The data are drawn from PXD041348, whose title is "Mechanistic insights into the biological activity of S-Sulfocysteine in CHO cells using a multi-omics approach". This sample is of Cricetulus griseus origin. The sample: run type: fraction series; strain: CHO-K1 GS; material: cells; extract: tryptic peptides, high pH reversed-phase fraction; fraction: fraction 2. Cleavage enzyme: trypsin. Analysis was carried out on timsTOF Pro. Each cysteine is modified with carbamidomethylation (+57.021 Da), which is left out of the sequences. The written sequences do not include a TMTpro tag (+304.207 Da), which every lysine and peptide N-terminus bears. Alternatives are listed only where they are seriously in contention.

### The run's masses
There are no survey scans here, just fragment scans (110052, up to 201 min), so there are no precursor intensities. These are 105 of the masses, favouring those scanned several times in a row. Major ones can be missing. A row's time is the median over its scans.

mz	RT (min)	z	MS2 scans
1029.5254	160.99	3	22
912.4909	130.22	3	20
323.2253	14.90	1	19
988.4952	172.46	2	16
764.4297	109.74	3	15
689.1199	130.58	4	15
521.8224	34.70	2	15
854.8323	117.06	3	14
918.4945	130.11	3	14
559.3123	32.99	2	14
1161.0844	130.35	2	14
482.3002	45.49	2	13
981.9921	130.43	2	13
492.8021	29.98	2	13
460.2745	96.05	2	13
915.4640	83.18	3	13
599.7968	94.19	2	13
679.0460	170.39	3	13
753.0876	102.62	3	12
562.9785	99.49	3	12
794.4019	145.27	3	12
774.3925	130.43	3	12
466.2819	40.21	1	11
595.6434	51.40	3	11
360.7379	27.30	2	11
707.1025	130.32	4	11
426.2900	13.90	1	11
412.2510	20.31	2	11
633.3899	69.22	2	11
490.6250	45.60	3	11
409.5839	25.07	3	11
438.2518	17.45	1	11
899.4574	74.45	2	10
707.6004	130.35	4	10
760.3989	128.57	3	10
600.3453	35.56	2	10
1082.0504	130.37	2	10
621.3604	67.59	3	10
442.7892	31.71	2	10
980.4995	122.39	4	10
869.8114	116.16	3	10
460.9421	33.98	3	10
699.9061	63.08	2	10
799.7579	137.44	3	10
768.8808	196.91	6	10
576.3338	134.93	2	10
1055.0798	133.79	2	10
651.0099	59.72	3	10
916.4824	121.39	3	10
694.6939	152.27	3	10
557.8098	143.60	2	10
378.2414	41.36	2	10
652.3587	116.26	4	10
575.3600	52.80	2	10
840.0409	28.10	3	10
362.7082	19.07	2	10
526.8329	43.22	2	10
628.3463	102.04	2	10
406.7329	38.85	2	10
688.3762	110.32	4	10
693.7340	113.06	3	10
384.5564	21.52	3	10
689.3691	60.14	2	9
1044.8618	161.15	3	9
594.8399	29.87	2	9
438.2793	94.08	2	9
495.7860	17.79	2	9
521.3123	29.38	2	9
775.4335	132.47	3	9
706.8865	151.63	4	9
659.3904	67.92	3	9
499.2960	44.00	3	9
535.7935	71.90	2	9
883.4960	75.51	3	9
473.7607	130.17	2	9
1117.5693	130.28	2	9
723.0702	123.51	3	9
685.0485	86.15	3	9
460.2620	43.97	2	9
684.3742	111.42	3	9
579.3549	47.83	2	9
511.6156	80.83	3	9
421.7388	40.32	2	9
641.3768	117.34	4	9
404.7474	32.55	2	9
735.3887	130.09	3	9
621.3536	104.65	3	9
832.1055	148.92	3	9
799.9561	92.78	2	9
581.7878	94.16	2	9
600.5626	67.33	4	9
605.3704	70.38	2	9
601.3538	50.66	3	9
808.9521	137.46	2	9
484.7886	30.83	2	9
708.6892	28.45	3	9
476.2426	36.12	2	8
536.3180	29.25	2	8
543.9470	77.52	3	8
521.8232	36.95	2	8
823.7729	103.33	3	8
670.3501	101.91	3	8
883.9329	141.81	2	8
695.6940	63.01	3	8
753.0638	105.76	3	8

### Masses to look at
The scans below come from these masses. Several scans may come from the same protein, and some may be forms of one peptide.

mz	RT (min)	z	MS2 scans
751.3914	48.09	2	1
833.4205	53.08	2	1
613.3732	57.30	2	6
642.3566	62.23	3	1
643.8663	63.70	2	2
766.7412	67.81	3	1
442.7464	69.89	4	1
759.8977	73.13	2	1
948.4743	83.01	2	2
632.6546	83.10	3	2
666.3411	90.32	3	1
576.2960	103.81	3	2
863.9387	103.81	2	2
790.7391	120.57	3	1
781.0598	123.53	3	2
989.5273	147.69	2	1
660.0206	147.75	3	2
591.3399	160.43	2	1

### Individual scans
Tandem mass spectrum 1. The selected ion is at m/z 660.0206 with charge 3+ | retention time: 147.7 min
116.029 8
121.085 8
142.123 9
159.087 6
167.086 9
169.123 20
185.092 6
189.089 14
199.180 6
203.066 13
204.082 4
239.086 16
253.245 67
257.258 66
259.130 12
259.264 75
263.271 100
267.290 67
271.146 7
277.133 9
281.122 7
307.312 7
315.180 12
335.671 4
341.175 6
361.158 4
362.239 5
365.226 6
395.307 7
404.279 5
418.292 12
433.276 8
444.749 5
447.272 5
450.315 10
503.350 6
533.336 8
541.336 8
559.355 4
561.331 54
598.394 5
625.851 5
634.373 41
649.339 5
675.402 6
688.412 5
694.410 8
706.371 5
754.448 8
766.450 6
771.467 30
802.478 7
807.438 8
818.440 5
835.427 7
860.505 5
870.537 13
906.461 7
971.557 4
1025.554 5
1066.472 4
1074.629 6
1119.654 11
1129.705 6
ID: GAQPLVICDGTTLSEL [highly likely, 90%]
Explained peaks:
* 362.24 = b1
* 433.28 = b2
* 561.33 = b3
* 771.47 = b5
* 870.54 = b6
* 754.45 = b5-NH3
* 533.34 = a3

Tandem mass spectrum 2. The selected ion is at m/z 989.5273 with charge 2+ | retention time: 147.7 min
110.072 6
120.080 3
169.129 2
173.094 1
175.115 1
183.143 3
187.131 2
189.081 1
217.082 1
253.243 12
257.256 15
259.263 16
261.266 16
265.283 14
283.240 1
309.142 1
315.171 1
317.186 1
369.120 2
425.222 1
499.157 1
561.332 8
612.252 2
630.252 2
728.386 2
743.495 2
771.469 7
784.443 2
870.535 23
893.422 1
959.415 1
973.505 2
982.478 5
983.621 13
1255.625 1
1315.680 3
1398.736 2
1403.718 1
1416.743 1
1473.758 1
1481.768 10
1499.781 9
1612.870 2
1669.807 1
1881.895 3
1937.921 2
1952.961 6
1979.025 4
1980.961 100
The same neutral mass as scan 1, in a different charge state and at about the same time. The peaks in common include scan 1's b3, b5 and b6.
ID: GAQPLVICDGTTLSEL [highly likely, 90%]
Explained peaks:
* 561.33 = b3
* 771.47 = b5
* 870.54 = b6
* 983.62 = b7
* 1416.74 = b11
* 1398.74 = b11-H2O
* 1499.78 = b12-H2O
* 1612.87 = b13-H2O

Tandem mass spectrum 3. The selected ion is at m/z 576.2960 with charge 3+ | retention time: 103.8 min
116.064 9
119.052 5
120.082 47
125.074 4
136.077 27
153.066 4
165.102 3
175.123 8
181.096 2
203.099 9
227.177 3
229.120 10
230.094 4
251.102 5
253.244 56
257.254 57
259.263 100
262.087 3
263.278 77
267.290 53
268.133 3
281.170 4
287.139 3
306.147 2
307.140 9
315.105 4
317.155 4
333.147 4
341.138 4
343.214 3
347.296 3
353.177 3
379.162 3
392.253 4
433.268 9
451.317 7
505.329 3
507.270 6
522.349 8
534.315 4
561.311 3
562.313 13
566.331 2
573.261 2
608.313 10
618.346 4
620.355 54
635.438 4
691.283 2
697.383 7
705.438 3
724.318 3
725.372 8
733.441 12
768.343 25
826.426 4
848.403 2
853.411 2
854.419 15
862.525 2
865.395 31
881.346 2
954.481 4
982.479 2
ID: SLDLEPCTGFQR [almost certain, 99%]
Explained peaks:
* 507.27 = y4
* 608.31 = y5
* 768.34 = y6
* 865.40 = y7
* 505.33 = b2
* 620.36 = b3
* 733.44 = b4
* 691.28 = PCTGFQ internal
* 120.08 = Imm-F

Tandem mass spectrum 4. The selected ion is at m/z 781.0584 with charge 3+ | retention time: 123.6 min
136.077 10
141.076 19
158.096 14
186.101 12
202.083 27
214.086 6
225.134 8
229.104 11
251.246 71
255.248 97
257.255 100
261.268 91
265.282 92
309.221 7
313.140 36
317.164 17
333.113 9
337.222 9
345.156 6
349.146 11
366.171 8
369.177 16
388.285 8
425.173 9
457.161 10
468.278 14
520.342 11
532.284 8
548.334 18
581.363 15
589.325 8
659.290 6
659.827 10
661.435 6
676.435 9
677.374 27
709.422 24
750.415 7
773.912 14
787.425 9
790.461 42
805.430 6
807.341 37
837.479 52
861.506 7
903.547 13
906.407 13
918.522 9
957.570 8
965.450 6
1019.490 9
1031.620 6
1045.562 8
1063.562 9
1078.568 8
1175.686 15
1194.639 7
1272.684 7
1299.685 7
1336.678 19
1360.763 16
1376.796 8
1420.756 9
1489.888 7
ID: YLQQPDCLLVGTNMDNR [highly likely, 90%]
Explained peaks:
* 807.34 = y7
* 906.41 = y8
* 1019.49 = y9
* 468.28 = b1
* 581.36 = b2
* 709.42 = b3
* 837.48 = b4
* 136.08 = Imm-Y

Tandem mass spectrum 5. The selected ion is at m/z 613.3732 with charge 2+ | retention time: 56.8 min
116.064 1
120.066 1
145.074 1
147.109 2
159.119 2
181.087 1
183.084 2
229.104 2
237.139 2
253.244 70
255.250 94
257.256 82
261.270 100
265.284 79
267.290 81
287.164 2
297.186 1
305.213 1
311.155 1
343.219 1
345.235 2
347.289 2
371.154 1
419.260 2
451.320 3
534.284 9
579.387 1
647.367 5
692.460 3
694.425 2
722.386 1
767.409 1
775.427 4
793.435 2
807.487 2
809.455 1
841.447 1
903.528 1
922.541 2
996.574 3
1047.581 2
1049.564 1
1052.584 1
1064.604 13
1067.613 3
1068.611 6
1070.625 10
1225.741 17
ID: GGDLGAK [less likely, 25%]
Explained peaks:
* 451.32 = y1
* 579.39 = y3
* 692.46 = y4
* 807.49 = y5
* 419.26 = b2
* 534.28 = b3
* 647.37 = b4
* 775.43 = b6
* 1225.74 = prec
* 305.21 = cleaved tag

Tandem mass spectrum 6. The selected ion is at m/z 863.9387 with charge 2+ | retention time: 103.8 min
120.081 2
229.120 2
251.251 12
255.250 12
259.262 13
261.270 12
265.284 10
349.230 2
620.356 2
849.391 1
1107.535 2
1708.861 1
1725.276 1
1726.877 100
ID: SLDLEPCTGFQR [about even, 60%]
Explained peaks:
* 1107.54 = y9
* 620.36 = b3
* 1726.88 = prec
* 120.08 = Imm-F

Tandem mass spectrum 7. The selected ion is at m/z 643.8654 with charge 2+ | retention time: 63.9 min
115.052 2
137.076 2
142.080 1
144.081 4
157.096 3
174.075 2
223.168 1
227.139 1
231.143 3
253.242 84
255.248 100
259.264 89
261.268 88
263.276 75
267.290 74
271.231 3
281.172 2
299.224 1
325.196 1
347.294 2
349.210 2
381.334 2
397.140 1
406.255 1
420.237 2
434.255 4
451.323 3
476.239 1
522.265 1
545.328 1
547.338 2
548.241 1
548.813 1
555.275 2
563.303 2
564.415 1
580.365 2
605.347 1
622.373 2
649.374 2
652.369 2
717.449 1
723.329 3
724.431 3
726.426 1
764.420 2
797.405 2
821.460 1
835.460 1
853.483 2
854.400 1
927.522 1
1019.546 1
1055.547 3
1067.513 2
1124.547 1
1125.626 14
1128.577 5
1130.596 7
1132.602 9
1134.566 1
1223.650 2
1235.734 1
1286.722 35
ID: no peptide assigned

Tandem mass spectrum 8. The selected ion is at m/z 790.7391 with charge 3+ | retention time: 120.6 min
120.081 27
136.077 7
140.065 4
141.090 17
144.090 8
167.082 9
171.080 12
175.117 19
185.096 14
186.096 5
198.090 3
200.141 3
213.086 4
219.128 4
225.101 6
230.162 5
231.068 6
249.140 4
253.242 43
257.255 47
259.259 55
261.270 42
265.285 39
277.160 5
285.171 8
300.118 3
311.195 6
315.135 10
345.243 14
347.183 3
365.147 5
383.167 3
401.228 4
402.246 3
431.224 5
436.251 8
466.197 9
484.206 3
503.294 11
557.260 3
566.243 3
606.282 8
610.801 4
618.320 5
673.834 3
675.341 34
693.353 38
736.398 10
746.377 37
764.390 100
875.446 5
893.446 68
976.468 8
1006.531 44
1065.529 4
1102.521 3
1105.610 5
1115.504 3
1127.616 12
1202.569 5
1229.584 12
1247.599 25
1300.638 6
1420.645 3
ID: MQEAPDSTTVIFAGDTNLR [almost certain, 99%]
Explained peaks:
* 175.12 = y1
* 402.25 = y3
* 503.29 = y4
* 618.32 = y5
* 675.34 = y6
* 746.38 = y7
* 893.45 = y8
* 1006.53 = y9
* 1105.61 = y10
* 436.25 = b1
* 693.35 = b3
* 764.39 = b4
* 976.47 = b6
* 875.45 = y8-H2O
* 1247.60 = b9-H2O
* 736.40 = a4
* 213.09 = PD internal
* 300.12 = PDS internal
* 120.08 = Imm-F

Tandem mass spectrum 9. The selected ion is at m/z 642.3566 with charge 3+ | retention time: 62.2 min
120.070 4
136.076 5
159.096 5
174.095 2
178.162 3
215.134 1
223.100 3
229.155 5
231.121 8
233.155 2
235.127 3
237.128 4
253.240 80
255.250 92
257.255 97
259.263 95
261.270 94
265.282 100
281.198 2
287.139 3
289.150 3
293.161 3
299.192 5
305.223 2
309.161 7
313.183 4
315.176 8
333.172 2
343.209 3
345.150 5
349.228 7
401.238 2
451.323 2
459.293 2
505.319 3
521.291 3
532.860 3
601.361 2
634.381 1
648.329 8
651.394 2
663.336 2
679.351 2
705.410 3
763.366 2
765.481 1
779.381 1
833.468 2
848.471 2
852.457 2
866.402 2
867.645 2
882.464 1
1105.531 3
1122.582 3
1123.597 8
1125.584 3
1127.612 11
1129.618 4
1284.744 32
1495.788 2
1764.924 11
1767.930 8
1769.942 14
ID: PGAAEKDSELSGR [about even, 60%]
Explained peaks:
* 648.33 = y6
* 763.37 = y7
* 459.29 = b2
* 601.36 = b4

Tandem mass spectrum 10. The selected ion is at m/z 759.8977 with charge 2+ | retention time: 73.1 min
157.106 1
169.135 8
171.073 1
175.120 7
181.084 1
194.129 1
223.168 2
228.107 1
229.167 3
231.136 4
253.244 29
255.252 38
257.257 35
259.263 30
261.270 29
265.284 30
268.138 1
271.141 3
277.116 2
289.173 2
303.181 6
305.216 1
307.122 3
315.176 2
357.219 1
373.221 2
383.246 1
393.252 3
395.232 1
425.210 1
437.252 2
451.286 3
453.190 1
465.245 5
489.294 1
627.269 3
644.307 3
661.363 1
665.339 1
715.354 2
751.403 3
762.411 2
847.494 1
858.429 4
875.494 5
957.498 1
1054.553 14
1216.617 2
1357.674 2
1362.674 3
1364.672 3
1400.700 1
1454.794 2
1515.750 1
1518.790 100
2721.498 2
ID: CPVTIPEDQR [highly likely, 90%]
Explained peaks:
* 175.12 = y1
* 303.18 = y2
* 644.31 = y5
* 858.43 = y7
* 957.50 = y8
* 1054.55 = y9
* 465.25 = b1
* 661.36 = b3
* 762.41 = b4
* 875.49 = b5
* 1216.62 = b8
* 627.27 = y5-NH3
* 437.25 = a1
* 1518.79 = prec
* 305.22 = cleaved tag

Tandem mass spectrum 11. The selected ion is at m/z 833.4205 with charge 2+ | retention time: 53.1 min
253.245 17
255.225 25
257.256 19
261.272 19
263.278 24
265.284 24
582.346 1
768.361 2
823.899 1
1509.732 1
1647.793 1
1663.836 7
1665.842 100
ID: TSCDQSTMK [about even, 60%]
Explained peaks:
* 768.36 = b4
* 1665.84 = prec

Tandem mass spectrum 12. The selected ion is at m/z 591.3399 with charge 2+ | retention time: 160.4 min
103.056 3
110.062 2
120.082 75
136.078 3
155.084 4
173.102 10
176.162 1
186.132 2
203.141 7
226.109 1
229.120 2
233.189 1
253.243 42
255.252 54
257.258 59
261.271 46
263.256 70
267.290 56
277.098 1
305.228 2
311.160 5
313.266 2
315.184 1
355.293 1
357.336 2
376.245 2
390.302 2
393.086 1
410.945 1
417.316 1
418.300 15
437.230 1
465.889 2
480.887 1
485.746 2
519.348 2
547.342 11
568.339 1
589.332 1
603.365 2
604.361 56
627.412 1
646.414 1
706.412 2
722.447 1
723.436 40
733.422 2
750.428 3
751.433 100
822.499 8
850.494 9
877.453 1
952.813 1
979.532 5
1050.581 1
ID: IEGFVEAL [almost certain, 98%]
Explained peaks:
* 203.14 = y2
* 418.30 = b1
* 547.34 = b2
* 604.36 = b3
* 751.43 = b4
* 850.49 = b5
* 979.53 = b6
* 1050.58 = b7
* 733.42 = b4-H2O
* 390.30 = a1
* 519.35 = a2
* 723.44 = a4
* 120.08 = Imm-F

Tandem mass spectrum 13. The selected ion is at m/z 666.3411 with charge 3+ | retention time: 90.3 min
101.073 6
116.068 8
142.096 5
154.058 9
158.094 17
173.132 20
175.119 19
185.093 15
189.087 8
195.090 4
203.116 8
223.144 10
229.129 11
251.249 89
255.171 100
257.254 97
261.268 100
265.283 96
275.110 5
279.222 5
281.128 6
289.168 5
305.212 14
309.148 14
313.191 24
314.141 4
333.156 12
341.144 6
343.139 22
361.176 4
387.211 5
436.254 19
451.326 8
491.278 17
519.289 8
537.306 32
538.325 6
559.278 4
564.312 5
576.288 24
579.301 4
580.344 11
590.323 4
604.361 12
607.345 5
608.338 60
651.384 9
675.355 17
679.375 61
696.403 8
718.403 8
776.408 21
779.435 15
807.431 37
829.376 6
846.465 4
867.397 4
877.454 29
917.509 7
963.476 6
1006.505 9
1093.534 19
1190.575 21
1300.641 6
ID: MTAAQPSETTVGNMVR [almost certain, 99%]
Explained peaks:
* 175.12 = y1
* 203.12 = y3++
* 576.29 = y5
* 675.36 = y6
* 776.41 = y7
* 877.45 = y8
* 1006.51 = y9
* 1093.53 = y10
* 1190.58 = y11
* 436.25 = b1
* 537.31 = b2
* 608.34 = b3
* 679.38 = b4
* 807.43 = b5
* 158.09 = y1-NH3
* 1300.64 = y12-H2O
* 519.29 = b2-H2O
* 590.32 = b3-H2O
* 580.34 = a3
* 651.38 = a4
* 779.44 = a5
* 305.21 = cleaved tag

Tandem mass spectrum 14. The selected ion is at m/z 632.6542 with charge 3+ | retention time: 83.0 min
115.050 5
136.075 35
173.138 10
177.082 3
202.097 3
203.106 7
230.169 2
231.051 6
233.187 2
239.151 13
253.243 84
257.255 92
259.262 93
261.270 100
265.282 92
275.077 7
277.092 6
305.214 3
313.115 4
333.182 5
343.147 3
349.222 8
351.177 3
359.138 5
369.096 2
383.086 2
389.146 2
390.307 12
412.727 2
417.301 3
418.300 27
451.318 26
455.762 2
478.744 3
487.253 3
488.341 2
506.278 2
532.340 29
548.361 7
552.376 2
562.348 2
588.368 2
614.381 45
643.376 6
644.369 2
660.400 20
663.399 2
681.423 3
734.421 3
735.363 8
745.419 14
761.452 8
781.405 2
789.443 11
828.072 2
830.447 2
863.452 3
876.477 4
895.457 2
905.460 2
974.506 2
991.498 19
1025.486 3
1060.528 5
ID: INQESDCMYK [almost certain, 99%]
Explained peaks:
* 451.32 = y1
* 614.38 = y2
* 745.42 = y3
* 905.46 = y4
* 418.30 = b1
* 532.34 = b2
* 660.40 = b3
* 789.44 = b4
* 876.48 = b5
* 991.50 = b6
* 643.38 = b3-NH3
* 390.31 = a1
* 761.45 = a4
* 136.08 = Imm-Y
* 305.21 = cleaved tag

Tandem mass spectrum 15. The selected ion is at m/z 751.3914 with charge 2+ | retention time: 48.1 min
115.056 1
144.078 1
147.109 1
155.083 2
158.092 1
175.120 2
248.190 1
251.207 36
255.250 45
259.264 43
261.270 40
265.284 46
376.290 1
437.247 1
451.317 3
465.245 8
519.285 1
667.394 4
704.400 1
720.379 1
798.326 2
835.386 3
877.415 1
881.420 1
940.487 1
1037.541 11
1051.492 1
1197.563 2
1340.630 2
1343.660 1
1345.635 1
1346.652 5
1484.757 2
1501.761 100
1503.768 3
ID: CPGTDSEK [highly likely, 90%]
Explained peaks:
* 451.32 = y1
* 667.39 = y3
* 940.49 = y6
* 1037.54 = y7
* 519.29 = y7++
* 465.25 = b1
* 720.38 = b4
* 835.39 = b5
* 437.25 = a1

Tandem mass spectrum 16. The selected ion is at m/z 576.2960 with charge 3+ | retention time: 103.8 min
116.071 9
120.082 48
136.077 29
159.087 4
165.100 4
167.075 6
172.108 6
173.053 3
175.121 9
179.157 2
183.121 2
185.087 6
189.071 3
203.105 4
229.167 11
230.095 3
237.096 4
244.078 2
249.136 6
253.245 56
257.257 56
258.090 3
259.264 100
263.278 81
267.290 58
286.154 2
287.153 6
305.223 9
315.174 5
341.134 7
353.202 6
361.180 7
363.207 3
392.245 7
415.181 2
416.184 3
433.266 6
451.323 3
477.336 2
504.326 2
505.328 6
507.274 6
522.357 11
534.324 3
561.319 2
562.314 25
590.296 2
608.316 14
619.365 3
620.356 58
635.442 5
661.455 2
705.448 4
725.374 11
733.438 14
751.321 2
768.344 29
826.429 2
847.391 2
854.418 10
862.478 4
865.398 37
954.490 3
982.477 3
Same precursor as scan 3 and at about the same time. The peaks in common include that scan's b2, b3, b4, y4, y5, y6 and y7.
ID: SLDLEPCTGFQR [almost certain, 99%]
Explained peaks:
* 175.12 = y1
* 507.27 = y4
* 608.32 = y5
* 768.34 = y6
* 865.40 = y7
* 392.25 = b1
* 505.33 = b2
* 620.36 = b3
* 733.44 = b4
* 862.48 = b5
* 286.15 = y2-NH3
* 590.30 = y5-H2O
* 751.32 = y6-NH3
* 847.39 = y7-H2O
* 477.34 = a2
* 705.45 = a4
* 120.08 = Imm-F

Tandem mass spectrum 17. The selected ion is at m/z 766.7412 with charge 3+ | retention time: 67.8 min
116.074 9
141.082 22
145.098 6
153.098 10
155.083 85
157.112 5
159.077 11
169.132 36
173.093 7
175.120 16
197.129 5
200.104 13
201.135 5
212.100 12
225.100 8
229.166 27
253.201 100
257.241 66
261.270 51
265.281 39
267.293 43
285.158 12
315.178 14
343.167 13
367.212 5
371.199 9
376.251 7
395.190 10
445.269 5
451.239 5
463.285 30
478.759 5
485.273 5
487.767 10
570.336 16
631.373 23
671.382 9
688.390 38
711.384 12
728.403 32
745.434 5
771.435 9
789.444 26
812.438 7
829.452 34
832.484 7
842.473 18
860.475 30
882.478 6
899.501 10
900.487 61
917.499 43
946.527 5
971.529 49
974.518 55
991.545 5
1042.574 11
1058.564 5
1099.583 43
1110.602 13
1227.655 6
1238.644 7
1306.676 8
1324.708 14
ID: ASPAGTAGGPGAGAAATGTGPVAAR [almost certain, 99%]
Explained peaks:
* 175.12 = y1
* 570.34 = y6
* 671.38 = y7
* 728.40 = y8
* 829.45 = y9
* 900.49 = y10
* 971.53 = y11
* 1042.57 = y12
* 1099.58 = y13
* 1227.66 = y15
* 1324.71 = y16
* 376.25 = b1
* 463.29 = b2
* 631.37 = b4
* 688.39 = b5
* 789.44 = b6
* 860.48 = b7
* 917.50 = b8
* 974.52 = b9
* 711.38 = y8-NH3
* 812.44 = y9-NH3
* 882.48 = y10-H2O
* 1306.68 = y16-H2O
* 445.27 = b2-H2O
* 771.44 = b6-H2O
* 842.47 = b7-H2O
* 899.50 = b8-H2O
* 1110.60 = b11-H2O
* 1238.64 = b13-H2O
* 832.48 = a7
* 946.53 = a9
* 145.10 = TA-CO internal
* 155.08 = GP internal
* 159.08 = GT internal
* 169.13 = PV-CO internal
* 173.09 = TA internal
* 197.13 = PV internal
* 200.10 = AGA internal

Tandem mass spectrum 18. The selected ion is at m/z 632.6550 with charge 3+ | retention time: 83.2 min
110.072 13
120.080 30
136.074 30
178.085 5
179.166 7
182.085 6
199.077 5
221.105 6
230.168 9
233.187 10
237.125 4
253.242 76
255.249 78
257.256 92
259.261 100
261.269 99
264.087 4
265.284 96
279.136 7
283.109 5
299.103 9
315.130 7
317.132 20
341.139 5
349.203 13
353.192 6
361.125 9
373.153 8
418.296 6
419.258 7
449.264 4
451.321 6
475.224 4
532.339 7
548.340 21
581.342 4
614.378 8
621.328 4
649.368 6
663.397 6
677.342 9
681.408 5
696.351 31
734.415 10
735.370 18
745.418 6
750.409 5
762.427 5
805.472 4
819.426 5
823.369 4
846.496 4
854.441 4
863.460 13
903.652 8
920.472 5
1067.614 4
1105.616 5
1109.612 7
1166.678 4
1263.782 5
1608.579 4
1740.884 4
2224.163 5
The same precursor as scan 14 and at about the same time. Recurring here: scan 14's b1, b2, y1, y2 and y3.
ID: INQESDCMYK [highly likely, 90%]
Explained peaks:
* 451.32 = y1
* 614.38 = y2
* 745.42 = y3
* 418.30 = b1
* 532.34 = b2
* 136.07 = Imm-Y

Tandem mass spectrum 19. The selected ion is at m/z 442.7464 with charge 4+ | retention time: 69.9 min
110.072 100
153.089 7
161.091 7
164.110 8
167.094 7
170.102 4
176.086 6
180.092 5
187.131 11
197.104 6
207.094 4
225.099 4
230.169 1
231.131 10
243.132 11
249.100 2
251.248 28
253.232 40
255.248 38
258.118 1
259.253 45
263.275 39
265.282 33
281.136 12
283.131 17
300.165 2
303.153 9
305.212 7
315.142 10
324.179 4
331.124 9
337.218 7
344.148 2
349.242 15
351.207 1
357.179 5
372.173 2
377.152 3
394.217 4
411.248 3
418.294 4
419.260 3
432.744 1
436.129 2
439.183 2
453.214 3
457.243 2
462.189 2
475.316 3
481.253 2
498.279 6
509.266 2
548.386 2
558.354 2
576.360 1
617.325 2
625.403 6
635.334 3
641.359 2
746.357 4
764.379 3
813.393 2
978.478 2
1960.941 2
ID: LGTTIDVEHSHVR [almost certain, 99%]
Explained peaks:
* 411.25 = y3
* 498.28 = y4
* 635.33 = y5
* 764.38 = y6
* 978.48 = y8
* 418.29 = b1
* 475.32 = b2
* 576.36 = b3
* 394.22 = y3-NH3
* 481.25 = y4-NH3
* 617.33 = y5-H2O
* 746.36 = y6-H2O
* 558.35 = b3-H2O
* 110.07 = Imm-H
* 305.21 = cleaved tag

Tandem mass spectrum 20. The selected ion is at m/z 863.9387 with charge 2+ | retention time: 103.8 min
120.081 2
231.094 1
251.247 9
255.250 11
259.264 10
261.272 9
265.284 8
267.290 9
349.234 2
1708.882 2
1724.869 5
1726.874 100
ID: SLDLEPCTGFQR [about even, 60%]
Explained peaks:
* 1726.87 = prec
* 120.08 = Imm-F

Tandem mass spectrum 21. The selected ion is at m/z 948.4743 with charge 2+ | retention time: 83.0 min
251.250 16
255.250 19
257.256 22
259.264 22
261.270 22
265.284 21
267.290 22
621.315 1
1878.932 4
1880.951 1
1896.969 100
ID: INQESDCMYK [about even, 60%]
Explained peaks: none made

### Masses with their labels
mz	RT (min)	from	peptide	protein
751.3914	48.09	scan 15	CPGTDSEK	Nmt2
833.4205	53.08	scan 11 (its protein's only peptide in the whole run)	TSCDQSTMK (uncertain)	Dipk1a, if the peptide is right (rests on one peptide)
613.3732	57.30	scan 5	GGDLGAK (only a guess)	Nmt2, if the peptide is right
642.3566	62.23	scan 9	PGAAEKDSELSGR (uncertain)	Eif2b2, if the peptide is right
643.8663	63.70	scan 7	unknown	-
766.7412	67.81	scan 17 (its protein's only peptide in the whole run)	ASPAGTAGGPGAGAAATGTGPVAAR	Transcription initiation factor TFIID subunit 10 (A0A8C2MDI4) (rests on one peptide)
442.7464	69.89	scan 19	LGTTIDVEHSHVR	Ras-related GTP-binding protein (A0A061HUP3)
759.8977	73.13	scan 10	CPVTIPEDQR	Parn
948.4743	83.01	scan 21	INQESDCMYK (uncertain)	Pgp, if the peptide is right
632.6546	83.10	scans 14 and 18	INQESDCMYK	Pgp
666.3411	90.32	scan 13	MTAAQPSETTVGNMVR	Eif2b2
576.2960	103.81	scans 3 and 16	SLDLEPCTGFQR	Parn
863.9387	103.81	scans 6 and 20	SLDLEPCTGFQR (uncertain)	Parn, if the peptide is right
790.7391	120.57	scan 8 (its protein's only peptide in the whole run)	MQEAPDSTTVIFAGDTNLR	Uncharacterized protein KIAA0319 (G3HDW3) (rests on one peptide)
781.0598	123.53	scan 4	YLQQPDCLLVGTNMDNR	Pgp
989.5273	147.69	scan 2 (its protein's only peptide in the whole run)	GAQPLVICDGTTLSEL	C1H6orf89 (rests on one peptide)
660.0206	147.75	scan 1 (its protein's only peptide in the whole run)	GAQPLVICDGTTLSEL	C1H6orf89 (rests on one peptide)
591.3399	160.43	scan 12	IEGFVEAL	Eif2b2

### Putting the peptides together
- Scans 3, 10 and 16: 2 peptides of Poly(A)-specific ribonuclease PARN (Parn, A0A9J7GF52). These scans cover residues 162-171 and 192-203 of its 656 residues. Scans 6 and 20 may belong here too.
- Scans 4, 14 and 18: 2 peptides of Glycerol-3-phosphate phosphatase (Pgp, A0A3L7HAL2). These scans cover residues 187-203 and 291-300 of its 321 residues. Scan 21 may belong here too.
- Scans 12 and 13: 2 peptides of Translation initiation factor eIF2B subunit beta (Eif2b2, A0A8C2MKR7). These scans cover residues 15-22 and 68-83 of its 351 residues. Scan 9 may belong here too.